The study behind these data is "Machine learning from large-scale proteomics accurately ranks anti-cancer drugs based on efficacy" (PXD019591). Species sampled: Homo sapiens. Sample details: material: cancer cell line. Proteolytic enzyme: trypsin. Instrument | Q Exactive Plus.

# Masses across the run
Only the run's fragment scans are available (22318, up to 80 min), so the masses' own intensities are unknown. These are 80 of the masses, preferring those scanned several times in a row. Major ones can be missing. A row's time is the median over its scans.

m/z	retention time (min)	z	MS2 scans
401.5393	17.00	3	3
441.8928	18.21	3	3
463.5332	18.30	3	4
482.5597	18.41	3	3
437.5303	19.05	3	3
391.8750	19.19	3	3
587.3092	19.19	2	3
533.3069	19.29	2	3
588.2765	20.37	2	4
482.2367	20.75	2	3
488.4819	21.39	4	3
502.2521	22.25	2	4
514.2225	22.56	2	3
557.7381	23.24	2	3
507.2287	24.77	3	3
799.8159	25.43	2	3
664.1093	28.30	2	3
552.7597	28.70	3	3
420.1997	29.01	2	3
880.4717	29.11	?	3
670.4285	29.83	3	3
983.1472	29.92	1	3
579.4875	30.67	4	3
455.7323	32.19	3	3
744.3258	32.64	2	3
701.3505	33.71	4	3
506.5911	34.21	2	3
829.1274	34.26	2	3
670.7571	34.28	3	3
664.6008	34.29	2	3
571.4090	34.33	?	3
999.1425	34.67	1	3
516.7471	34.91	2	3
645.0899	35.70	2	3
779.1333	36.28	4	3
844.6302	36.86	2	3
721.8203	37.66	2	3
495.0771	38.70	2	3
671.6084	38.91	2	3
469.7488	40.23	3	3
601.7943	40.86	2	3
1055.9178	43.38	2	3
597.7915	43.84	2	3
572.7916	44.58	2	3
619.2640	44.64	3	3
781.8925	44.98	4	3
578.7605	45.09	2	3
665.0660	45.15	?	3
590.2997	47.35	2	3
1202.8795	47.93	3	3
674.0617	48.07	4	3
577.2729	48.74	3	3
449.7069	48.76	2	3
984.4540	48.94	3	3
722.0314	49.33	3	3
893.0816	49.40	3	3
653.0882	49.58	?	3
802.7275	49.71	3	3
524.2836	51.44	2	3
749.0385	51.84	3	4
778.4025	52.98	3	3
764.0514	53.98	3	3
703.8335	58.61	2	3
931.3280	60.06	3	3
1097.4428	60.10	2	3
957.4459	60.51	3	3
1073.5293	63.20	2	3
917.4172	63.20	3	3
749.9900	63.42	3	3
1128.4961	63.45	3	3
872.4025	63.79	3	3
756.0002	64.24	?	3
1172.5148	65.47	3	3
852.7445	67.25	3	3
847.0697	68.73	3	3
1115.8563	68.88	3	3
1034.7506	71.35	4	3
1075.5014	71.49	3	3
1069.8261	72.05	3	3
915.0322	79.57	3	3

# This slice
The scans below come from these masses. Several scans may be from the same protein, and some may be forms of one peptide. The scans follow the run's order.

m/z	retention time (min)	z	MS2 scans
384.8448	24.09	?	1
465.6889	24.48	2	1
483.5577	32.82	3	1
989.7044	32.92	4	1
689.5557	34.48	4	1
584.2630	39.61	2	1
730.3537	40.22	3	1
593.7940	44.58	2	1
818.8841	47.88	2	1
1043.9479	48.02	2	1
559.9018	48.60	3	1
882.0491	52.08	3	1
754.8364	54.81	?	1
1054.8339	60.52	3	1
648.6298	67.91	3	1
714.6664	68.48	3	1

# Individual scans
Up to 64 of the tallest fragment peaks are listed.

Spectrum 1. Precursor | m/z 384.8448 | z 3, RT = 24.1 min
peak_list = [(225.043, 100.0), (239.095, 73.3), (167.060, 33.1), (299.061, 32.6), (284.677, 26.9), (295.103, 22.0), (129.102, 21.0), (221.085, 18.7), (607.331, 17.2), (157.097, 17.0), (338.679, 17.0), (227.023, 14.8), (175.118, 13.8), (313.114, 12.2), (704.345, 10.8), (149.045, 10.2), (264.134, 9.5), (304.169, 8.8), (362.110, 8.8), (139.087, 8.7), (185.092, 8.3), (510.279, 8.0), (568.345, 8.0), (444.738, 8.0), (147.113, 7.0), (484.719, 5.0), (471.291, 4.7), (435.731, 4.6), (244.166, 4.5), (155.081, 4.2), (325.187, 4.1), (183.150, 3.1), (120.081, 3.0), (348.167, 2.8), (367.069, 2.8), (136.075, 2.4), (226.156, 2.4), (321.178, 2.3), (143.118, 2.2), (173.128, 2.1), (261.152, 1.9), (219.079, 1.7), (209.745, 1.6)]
Peak annotations: y1 175.118, y4 510.279, y5 607.331, y5++ 304.169, y8++ 484.719, b2 185.092, y6-H3PO4++ 338.679, y8-H3PO4++ 435.731, b3-H2O 264.134, a2 157.097
ID: SPPPS(ph)PPTHR
Probability correct: 98%
From: Nuclear envelope pore membrane protein POM 121 (POM121, Q96HA1)

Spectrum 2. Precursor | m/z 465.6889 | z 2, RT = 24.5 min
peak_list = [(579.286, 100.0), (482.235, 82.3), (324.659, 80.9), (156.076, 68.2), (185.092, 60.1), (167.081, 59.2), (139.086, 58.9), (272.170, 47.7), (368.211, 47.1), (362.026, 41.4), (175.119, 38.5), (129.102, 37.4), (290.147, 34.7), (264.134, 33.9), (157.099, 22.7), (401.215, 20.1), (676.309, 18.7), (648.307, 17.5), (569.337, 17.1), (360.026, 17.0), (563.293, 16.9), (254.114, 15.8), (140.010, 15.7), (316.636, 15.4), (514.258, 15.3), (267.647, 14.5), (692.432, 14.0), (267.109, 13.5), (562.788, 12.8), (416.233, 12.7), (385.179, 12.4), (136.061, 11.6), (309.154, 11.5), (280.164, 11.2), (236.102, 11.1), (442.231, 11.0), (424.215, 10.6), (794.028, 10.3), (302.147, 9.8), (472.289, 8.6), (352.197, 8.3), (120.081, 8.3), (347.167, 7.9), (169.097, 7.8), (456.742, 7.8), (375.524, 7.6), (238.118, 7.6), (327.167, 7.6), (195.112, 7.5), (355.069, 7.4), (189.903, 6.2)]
Peak annotations: y1 156.076, y3 385.179, y4 482.235, y5 579.286, y5++ 290.147, b2 185.092, y2-NH3 267.109, y6-H3PO4 648.307, y6-H3PO4++ 324.659, b2-H2O 167.081, b3-H3PO4 254.114, a2 157.099, int(PP) 195.112, int(PTQ-H2O) 309.154, int(PTQ) 327.167, int(PPTQ) 424.215
ID: SPS(ph)PPTQH
Probability correct: 98%
From: Rho GTPase-activating protein 17 (ARHGAP17, Q68EM7)

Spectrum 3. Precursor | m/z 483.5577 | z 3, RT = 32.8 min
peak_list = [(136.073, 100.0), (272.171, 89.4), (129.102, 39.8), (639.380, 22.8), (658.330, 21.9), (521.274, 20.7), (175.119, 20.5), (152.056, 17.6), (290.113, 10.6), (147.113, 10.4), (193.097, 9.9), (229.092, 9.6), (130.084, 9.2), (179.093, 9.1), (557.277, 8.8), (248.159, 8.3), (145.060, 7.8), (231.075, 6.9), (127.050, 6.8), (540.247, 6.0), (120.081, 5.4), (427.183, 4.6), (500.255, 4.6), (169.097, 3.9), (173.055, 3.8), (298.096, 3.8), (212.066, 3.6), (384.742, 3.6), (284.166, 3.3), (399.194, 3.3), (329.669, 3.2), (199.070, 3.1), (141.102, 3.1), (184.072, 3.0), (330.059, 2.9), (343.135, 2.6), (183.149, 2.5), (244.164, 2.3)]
Peak annotations: y1 147.113, y2 248.159, y4 521.274, y5 658.330, y5++ 329.669, y8++ 500.255, y9++ 557.277, b2 173.055, y1-H2O 129.102, y1-NH3 130.084, a2 145.060, int(NNN) 343.135, Imm-Y 136.073
ID: DGYNNNIHC(cam)LTK
Probability correct: 99%
From: Nck-associated protein 1-like (NCKAP1L, P55160)

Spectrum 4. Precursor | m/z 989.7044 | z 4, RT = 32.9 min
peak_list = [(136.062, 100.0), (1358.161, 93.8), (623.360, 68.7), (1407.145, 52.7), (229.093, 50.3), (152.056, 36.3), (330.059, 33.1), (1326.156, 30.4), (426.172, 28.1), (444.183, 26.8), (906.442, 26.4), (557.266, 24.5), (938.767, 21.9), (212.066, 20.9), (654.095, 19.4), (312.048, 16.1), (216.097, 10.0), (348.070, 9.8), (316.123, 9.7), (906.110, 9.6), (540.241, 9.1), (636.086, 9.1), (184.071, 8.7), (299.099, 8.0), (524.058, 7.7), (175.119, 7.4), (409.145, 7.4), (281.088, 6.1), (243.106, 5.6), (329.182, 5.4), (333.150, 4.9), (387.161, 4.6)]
Peak annotations: y1 175.119, y5 623.360, y27+++ 938.767, b2 229.093, b3 316.123, b4 444.183, b5 557.266, b2-NH3 212.066, b3-NH3 299.099, b4-H2O 426.172, b5-NH3 540.241, int(ASG) 216.097, int(SQI) 329.182, int(SGQN) 387.161
ID: NNSQIASGQNQPQAAAGSHQLSM(ox)GQPHNAAGPS(ph)PHTLR
Probability correct: 50%
Alternatives: another sequence or form - 50%
From: Rho GTPase-activating protein 17 (ARHGAP17, Q68EM7), if the peptide is right

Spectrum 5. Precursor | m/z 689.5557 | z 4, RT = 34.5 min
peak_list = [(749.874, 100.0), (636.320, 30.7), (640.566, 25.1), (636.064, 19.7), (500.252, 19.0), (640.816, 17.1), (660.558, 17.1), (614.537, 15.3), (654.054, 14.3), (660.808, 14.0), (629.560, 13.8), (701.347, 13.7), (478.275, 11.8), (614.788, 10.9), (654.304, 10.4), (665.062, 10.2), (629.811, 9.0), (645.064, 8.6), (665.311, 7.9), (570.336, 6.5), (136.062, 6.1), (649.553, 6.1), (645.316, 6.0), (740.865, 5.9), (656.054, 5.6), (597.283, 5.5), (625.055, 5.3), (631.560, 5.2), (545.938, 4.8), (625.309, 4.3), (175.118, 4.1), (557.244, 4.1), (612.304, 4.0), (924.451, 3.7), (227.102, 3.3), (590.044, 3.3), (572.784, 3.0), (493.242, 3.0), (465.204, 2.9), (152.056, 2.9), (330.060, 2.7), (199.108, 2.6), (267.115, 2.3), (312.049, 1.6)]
Peak annotations: y1 175.118, y5 570.336, y9++ 478.275, y13++ 701.347, y14++ 749.874, y14+++ 500.252, y15+++ 545.938, y18+++ 612.304, y22++++ 597.283, y14-H2O++ 740.865, precursor-H3PO4++++ 665.062, precursor-H3PO4++++ 13C 665.311
ID: T(ph)TSVRS(ph)EAGAHPEGMEGATRPGLQR
Probability correct: 20%
Alternatives: TT(ph)SVRS(ph)EAGAHPEGMEGATRPGLQR - 15%; TTS(ph)VRS(ph)EAGAHPEGMEGATRPGLQR - 15%; T(ph)TS(ph)VRSEAGAHPEGMEGATRPGLQR - 15%; another sequence or form - 35%
From: S-geranylgeranyl-glutathione receptor P2RY8 (P2RY8, Q86VZ1), if the peptide is right

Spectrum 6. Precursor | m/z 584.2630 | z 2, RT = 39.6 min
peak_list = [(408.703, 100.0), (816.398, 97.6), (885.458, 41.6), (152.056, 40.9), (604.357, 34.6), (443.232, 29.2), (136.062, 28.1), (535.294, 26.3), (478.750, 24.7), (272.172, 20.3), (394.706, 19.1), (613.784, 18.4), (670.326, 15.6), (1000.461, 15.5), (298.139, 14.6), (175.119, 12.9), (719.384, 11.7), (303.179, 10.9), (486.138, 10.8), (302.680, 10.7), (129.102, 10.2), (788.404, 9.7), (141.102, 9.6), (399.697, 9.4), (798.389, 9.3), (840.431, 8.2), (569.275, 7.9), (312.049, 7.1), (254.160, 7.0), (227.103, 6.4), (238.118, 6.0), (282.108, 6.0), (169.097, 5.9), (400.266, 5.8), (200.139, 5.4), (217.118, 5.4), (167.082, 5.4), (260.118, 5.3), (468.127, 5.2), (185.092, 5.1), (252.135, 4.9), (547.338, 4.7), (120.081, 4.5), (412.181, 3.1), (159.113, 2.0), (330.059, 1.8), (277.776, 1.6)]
Peak annotations: y1 175.119, y2 272.172, y3 400.266, y4 547.338, y5 604.357, y5++ 302.680, y6 719.384, b2 185.092, y2-H2O 254.160, y7-H3PO4 788.404, y7-H3PO4++ 394.706, y8-H3PO4 885.458, y8-H3PO4++ 443.232, y9-H3PO4++ 478.750, b2-H2O 167.082, b8-H3PO4++ 399.697, Imm-F 120.081
ID: (ac)-AAPS(ph)DGFKPR
Probability correct: 99%
From: Ribosomal RNA small subunit methyltransferase NEP1 (EMG1, Q92979)

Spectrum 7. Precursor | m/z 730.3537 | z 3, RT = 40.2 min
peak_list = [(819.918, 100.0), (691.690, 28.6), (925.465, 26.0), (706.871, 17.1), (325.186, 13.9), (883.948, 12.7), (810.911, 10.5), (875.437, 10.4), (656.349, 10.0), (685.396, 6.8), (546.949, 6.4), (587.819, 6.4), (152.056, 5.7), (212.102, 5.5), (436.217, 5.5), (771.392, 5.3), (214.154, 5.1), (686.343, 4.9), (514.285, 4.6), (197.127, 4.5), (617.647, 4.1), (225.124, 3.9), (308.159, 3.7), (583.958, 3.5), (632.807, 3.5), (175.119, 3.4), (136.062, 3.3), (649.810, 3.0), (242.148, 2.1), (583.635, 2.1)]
Peak annotations: y1 175.119, y7 685.396, y10++ 514.285, y11++ 587.819, y12++ 656.349, y13++ 706.871, y14++ 771.392, y15++ 819.918, y16++ 883.948, b2 242.148, y15-H2O++ 810.911, y16-NH3++ 875.437, y17-H3PO4++ 925.465, b2-NH3 225.124, b3-H3PO4 325.186, a2 214.154
ID: QLT(ph)QPETHFGREPAAAISR
Probability correct: 99%
From: Drebrin-like protein (DBNL, Q9UJU6)

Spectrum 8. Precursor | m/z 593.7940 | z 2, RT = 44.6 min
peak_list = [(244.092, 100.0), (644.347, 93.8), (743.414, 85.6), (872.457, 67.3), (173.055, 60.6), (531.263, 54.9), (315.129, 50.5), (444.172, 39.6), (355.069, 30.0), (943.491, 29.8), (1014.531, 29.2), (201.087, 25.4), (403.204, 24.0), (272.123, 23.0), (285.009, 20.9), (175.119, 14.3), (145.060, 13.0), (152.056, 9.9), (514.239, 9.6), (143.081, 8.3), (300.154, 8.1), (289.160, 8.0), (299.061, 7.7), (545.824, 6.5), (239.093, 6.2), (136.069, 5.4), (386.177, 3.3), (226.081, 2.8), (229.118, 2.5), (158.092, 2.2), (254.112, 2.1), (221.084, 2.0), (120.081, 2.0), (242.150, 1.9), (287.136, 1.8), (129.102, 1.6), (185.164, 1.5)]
Peak annotations: y1 175.119, y2 289.160, y3 403.204, y4 531.263, y5 644.347, y6 743.414, y7 872.457, y8 943.491, y9 1014.531, b1 173.055, b2 244.092, b3 315.129, b4 444.172, y1-NH3 158.092, y3-NH3 386.177, y4-NH3 514.239, b2-H2O 226.081, a1 145.060, a3 287.136, int(AA) 143.081, int(AE) 201.087, int(EV) 229.118, int(LQ) 242.150, int(AAE-H2O) 254.112, int(AAE) 272.123, int(AEV) 300.154
ID: (carb)-EAAEVLQNNR
Probability correct: 90%
From: NEDD8-conjugating enzyme Ubc12 (UBE2M, P61081)

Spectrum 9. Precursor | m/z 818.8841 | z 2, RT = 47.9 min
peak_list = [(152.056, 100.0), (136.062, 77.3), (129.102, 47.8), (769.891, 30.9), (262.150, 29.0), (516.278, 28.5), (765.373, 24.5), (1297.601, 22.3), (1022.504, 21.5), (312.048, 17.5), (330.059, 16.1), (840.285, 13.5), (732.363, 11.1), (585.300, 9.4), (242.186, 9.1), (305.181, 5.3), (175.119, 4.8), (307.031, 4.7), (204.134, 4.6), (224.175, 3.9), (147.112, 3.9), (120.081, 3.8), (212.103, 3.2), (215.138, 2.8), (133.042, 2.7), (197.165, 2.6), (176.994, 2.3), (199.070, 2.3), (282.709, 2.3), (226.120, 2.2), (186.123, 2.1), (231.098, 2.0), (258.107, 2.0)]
Peak annotations: y1 147.112, y2 204.134, y3 305.181, y5 516.278, b2 242.186, y1-H2O 129.102, y2-H2O 186.123, y6-H3PO4 585.300, y7-H3PO4 732.363, y12-H3PO4 1297.601, b2-H2O 224.175, precursor-H3PO4++ 769.891, Imm-F 120.081
ID: KLTFDTTFS(ph)PNTGK
Probability correct: 95%
From: Non-selective voltage-gated ion channel VDAC2 (VDAC2, P45880)

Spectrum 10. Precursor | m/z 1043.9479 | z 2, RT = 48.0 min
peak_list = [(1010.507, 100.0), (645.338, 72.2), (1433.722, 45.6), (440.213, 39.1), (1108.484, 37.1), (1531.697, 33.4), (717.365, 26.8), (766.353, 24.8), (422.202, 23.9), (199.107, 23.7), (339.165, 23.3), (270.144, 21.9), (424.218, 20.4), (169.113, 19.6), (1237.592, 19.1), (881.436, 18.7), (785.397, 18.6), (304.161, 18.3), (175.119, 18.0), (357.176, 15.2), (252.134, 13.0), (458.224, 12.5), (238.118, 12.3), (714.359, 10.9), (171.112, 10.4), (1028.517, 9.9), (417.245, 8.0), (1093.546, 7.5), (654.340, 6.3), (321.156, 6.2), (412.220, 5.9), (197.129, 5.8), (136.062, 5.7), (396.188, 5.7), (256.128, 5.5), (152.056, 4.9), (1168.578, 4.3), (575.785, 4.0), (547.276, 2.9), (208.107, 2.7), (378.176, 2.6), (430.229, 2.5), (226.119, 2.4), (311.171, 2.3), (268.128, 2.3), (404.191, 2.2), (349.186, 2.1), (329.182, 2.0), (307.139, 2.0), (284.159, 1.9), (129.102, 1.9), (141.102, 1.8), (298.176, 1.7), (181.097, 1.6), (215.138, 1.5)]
Peak annotations: y1 175.119, y2 304.161, y3 417.245, y5 645.338, y9 1108.484, b2 199.107, b3 270.144, b4 357.176, b5 458.224, b7 654.340, y6-H3PO4 714.359, y7-H3PO4 785.397, y9-H3PO4 1010.507, y11-H3PO4 1168.578, y14-H3PO4 1531.697, y14-H3PO4++ 766.353, b2-H2O 181.097, b3-H2O 252.134, b4-H2O 339.165, b5-H2O 440.213, b10-H3PO4 881.436, a2 171.112, a4 329.182, a5 430.229, int(PV) 197.129, int(PQ) 226.119, int(PAS-H2O) 238.118, int(PAS) 256.128, int(TPV) 298.176
ID: TPASTPVS(ph)GTPQAS(ph)PMIER
Probability correct: 99%
From: BAR/IMD domain-containing adapter protein 2-like 1 (BAIAP2L1, Q9UHR4)

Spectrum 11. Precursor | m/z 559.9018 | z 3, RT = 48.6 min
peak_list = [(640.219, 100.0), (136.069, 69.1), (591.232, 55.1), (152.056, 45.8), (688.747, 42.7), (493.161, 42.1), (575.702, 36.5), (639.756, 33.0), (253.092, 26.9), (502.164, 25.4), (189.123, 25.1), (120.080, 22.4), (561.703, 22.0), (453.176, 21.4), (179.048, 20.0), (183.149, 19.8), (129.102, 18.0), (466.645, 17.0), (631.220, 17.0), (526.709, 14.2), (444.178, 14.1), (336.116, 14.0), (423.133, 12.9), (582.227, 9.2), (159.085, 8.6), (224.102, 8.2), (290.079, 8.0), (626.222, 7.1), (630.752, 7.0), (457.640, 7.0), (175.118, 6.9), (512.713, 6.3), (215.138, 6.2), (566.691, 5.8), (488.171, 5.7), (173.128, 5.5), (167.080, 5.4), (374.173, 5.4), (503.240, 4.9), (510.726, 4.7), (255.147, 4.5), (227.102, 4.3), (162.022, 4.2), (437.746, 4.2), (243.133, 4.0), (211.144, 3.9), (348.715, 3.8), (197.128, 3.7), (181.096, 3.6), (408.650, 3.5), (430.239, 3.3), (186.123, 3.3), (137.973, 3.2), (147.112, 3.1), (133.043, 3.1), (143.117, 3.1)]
Peak annotations: y2 189.123, b2 253.092, b8++ 423.133, b9++ 466.645, b10++ 502.164, b11++ 575.702, b12++ 640.219, b13++ 688.747, b9-H2O++ 457.640, b10-H3PO4++ 453.176, b10-H2O++ 493.161, b11-H3PO4++ 526.709, b11-H2O++ 566.691, b12-H3PO4++ 591.232, b12-H2O++ 631.220, b13-H3PO4++ 639.756, int(PL-CO) 183.149, int(PL) 211.144, int(EP) 227.102, int(FEP) 374.173, Imm-F 120.080
ID: HDS(ph)SGSGHSAFEPLVA
Probability correct: 40%
Alternatives: HDSS(ph)GSGHSAFEPLVA - 35%; HDSSGS(ph)GHSAFEPLVA - 20%; HDSSGSGHS(ph)AFEPLVA - 5%
From: Nuclear envelope pore membrane protein POM 121 (POM121, Q96HA1) (or a close relative)

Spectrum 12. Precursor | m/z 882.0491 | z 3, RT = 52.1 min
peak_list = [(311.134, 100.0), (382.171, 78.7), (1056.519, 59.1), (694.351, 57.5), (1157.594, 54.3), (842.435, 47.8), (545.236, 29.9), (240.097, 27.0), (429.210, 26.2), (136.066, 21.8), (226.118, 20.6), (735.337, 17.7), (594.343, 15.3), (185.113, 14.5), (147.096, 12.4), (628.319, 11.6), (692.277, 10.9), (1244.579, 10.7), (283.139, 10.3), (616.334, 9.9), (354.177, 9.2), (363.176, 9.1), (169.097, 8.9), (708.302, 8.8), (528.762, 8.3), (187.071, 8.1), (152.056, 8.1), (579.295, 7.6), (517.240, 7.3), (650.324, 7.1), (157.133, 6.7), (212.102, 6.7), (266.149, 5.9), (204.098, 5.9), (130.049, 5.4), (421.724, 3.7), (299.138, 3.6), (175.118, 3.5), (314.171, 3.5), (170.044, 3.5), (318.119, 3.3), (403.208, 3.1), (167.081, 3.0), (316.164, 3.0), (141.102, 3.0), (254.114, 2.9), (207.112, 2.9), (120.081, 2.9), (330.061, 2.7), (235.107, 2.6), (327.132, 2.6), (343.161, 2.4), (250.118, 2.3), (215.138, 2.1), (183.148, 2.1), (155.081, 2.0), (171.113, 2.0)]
Peak annotations: y2 204.098, y4 429.210, y7 694.351, y10 1056.519, y10++ 528.762, y12 1244.579, b2 240.097, b3 311.134, b4 382.171, b5 545.236, b6 708.302, y1-NH3 130.049, y2-NH3 187.071, a2 212.102, a3 283.139, a4 354.177, a5 517.240, int(PA-CO) 141.102, int(PA) 169.097, int(AY-CO) 207.112, int(PQ) 226.118, int(AY) 235.107, int(PPA) 266.149, int(YY-CO) 299.138, int(YY) 327.132, int(PQH) 363.176, int(HPPA) 403.208, int(PQHPPA) 628.319
ID: (pyro)-QQAAYYAQTS(ph)PQGMPQHPPAPQGQ
Probability correct: 75%
Alternatives: (pyro)-QQAAYYAQT(ph)SPQGMPQHPPAPQGQ - 10%; another sequence or form - 15%
From: Far upstream element-binding protein 1 (FUBP1, Q96AE4)

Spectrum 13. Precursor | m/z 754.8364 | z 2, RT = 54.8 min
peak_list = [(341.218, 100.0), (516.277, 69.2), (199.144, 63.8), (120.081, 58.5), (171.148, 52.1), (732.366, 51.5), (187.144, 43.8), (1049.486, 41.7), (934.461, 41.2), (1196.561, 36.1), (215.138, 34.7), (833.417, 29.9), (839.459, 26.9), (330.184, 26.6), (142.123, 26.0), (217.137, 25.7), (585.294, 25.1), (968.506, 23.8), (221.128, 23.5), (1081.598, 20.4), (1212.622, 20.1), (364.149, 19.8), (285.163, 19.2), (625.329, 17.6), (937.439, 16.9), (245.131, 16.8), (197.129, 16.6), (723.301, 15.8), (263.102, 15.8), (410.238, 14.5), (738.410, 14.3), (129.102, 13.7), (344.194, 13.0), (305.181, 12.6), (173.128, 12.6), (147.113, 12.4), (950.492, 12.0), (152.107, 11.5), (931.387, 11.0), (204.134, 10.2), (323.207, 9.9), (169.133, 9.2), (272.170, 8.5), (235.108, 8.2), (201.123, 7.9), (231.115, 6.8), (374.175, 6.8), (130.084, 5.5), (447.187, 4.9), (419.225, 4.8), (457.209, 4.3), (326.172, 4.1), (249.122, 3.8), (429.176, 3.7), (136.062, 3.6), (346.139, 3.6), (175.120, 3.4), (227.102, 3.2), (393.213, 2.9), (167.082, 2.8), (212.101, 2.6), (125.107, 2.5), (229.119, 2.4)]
Relative to scan 9, the neutral mass is about 128.10 Da lighter. The peaks in common include that scan's y1, y2, y3 and y5.
Peak annotations: y1 147.113, y2 204.134, y3 305.181, y4 419.225, y5 516.277, y8 931.387, b2 215.138, y1-H2O 129.102, y1-NH3 130.084, y6-H3PO4 585.294, y7-H3PO4 732.366, y8-H3PO4 833.417, y9-H3PO4 934.461, y10-H3PO4 1049.486, y11-H3PO4 1196.561, b2-H2O 197.129, b3-H2O 344.194, a2 187.144, int(PN) 212.101, int(TF-CO) 221.128, int(FD-CO) 235.108, int(TF) 249.122, int(FD) 263.102, int(TFD-H2O) 346.139, int(TFD) 364.149, Imm-F 120.081
ID: LTFDTTFS(ph)PNTGK
Probability correct: 99%
From: Non-selective voltage-gated ion channel VDAC2 (VDAC2, P45880)

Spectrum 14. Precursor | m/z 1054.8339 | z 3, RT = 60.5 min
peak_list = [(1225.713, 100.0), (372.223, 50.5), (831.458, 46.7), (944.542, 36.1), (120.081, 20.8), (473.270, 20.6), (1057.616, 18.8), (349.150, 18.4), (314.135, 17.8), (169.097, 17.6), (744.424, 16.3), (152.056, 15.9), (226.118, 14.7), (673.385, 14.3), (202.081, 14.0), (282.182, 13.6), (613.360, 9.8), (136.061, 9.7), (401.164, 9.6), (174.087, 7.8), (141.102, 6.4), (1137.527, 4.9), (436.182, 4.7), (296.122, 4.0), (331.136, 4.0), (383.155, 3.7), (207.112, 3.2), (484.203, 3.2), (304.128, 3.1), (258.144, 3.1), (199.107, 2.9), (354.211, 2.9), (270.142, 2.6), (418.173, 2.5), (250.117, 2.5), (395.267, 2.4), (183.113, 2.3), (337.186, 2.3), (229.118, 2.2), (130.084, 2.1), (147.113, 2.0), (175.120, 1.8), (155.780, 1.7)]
Peak annotations: y1 147.113, y3 372.223, y4 473.270, y6 673.385, y7 744.424, y8 831.458, y9 944.542, y10 1057.616, y12 1225.713, y12++ 613.360, b2 202.081, b3 349.150, b4 436.182, y1-NH3 130.084, y2-NH3 258.144, y3-H2O 354.211, b3-H2O 331.136, b4-H2O 418.173, b10-H2O 1137.527, a2 174.087, int(PA-CO) 141.102, int(PA) 169.097, int(PT) 199.107, int(PQ) 226.118, int(TPA) 270.142, int(PAL) 282.182, int(PTD-H2O) 296.122, int(PTD) 314.135, int(PALL) 395.267, int(PTDS) 401.164, Imm-F 120.081
ID: NSFSFSDEKLNS(ph)PTDSTPALLSATVTPQK
Probability correct: 60%
Alternatives: NSFSFS(ph)DEKLNSPTDSTPALLSATVTPQK - 10%; NSFSFSDEKLNSPTDST(ph)PALLSATVTPQK - 5%; NSFSFSDEKLNSPTDS(ph)TPALLSATVTPQK - 5%; another sequence or form - 20%
From: Regulator of cell cycle RGCC (RGCC, Q9H4X1)

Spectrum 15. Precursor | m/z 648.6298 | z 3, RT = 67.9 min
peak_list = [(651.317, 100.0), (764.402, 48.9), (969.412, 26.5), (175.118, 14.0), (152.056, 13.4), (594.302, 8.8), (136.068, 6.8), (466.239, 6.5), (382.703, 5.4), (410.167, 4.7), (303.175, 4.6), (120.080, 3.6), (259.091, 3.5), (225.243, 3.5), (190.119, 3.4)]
Peak annotations: y1 175.118, y2 303.175, y3 466.239, y4 594.302, y5 651.317, y6 764.402, y6++ 382.703, b4-H3PO4 410.167, b9-H3PO4 969.412, int(EE) 259.091
ID: S(ph)PENSTLEEILGQYQR
Probability correct: 90%
From: Serologically defined colon cancer antigen 8 (SDCCAG8, Q86SQ7)

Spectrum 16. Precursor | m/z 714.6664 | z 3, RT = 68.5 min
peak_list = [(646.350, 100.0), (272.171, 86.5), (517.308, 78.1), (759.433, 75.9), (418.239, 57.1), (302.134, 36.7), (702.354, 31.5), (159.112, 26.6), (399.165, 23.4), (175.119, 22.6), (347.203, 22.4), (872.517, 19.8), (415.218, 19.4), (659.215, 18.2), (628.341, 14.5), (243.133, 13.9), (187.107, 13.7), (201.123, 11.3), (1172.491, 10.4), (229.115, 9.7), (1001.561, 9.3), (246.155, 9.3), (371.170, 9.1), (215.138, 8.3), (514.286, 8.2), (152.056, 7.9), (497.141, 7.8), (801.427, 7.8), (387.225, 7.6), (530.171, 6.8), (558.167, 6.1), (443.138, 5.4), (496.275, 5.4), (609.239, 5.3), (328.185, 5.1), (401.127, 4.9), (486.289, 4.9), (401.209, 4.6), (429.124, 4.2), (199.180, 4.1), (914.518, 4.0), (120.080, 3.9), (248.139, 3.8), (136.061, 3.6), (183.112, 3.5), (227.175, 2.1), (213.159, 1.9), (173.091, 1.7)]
Peak annotations: y1 175.119, y2 246.155, y3 347.203, y4 418.239, y5 517.308, y6 646.350, y7 759.433, y8 872.517, y9 1001.561, b2 187.107, b3 302.134, b4 415.218, b5 514.286, y4-NH3 401.209, y6-H2O 628.341, b5-H2O 496.275, b11-H3PO4 1172.491, a2 159.112, a4 387.225, a5 486.289, int(AT) 173.091, int(VT-H2O) 183.112, int(IL-CO) 199.180, int(VT) 201.123, int(LV) 213.159, int(EI-CO) 215.138, int(IL) 227.175, int(EI) 243.133, int(VDL) 328.185
ID: SVDLVTDS(ph)DEEILEVATAR
Probability correct: 75%
Alternatives: SVDLVT(ph)DSDEEILEVATAR - 25%
From: NFATC2-interacting protein (NFATC2IP, Q8NCF5)

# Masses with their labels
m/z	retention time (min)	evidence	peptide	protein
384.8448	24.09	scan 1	SPPPS(ph)PPTHR	POM121
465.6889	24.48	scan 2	SPS(ph)PPTQH	ARHGAP17
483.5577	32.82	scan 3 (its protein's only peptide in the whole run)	DGYNNNIHC(cam)LTK	NCKAP1L (rests on one peptide)
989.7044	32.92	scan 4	NNSQIASGQNQPQAAAGSHQLSM(ox)GQPHNAAGPS(ph)PHTLR (only a guess)	ARHGAP17, if the peptide is right
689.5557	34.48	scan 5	T(ph)TSVRS(ph)EAGAHPEGMEGATRPGLQR (only a guess)	P2RY8, if the peptide is right
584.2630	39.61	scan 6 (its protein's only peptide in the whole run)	(ac)-AAPS(ph)DGFKPR	EMG1 (rests on one peptide)
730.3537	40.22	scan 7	QLT(ph)QPETHFGREPAAAISR	DBNL
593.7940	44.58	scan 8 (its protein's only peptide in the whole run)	(carb)-EAAEVLQNNR	UBE2M (rests on one peptide)
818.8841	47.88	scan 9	KLTFDTTFS(ph)PNTGK	VDAC2
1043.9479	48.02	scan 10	TPASTPVS(ph)GTPQAS(ph)PMIER	BAIAP2L1
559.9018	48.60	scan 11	HDS(ph)SGSGHSAFEPLVA (site uncertain)	POM121 (or a close relative)
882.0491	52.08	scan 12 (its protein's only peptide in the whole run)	(pyro)-QQAAYYAQTS(ph)PQGMPQHPPAPQGQ (site uncertain)	FUBP1 (rests on one peptide)
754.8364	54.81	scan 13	LTFDTTFS(ph)PNTGK	VDAC2
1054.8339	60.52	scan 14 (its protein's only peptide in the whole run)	NSFSFSDEKLNS(ph)PTDSTPALLSATVTPQK (site uncertain)	RGCC (rests on one peptide)
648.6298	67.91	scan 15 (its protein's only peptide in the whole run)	S(ph)PENSTLEEILGQYQR	SDCCAG8 (rests on one peptide)
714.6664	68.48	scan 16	SVDLVTDS(ph)DEEILEVATAR (site uncertain)	NFATC2IP

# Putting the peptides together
- Scans 1 and 11: 2 peptides of Nuclear envelope pore membrane protein POM 121 (POM121, Q96HA1). These scans cover residues 184-193 and 343-358 of its 1249 residues. 1 of the peptides could also come from a close relative.
- Scans 9 and 13: 2 peptides of Non-selective voltage-gated ion channel VDAC2 (VDAC2, P45880). These scans cover residues 107-120 of its 294 residues.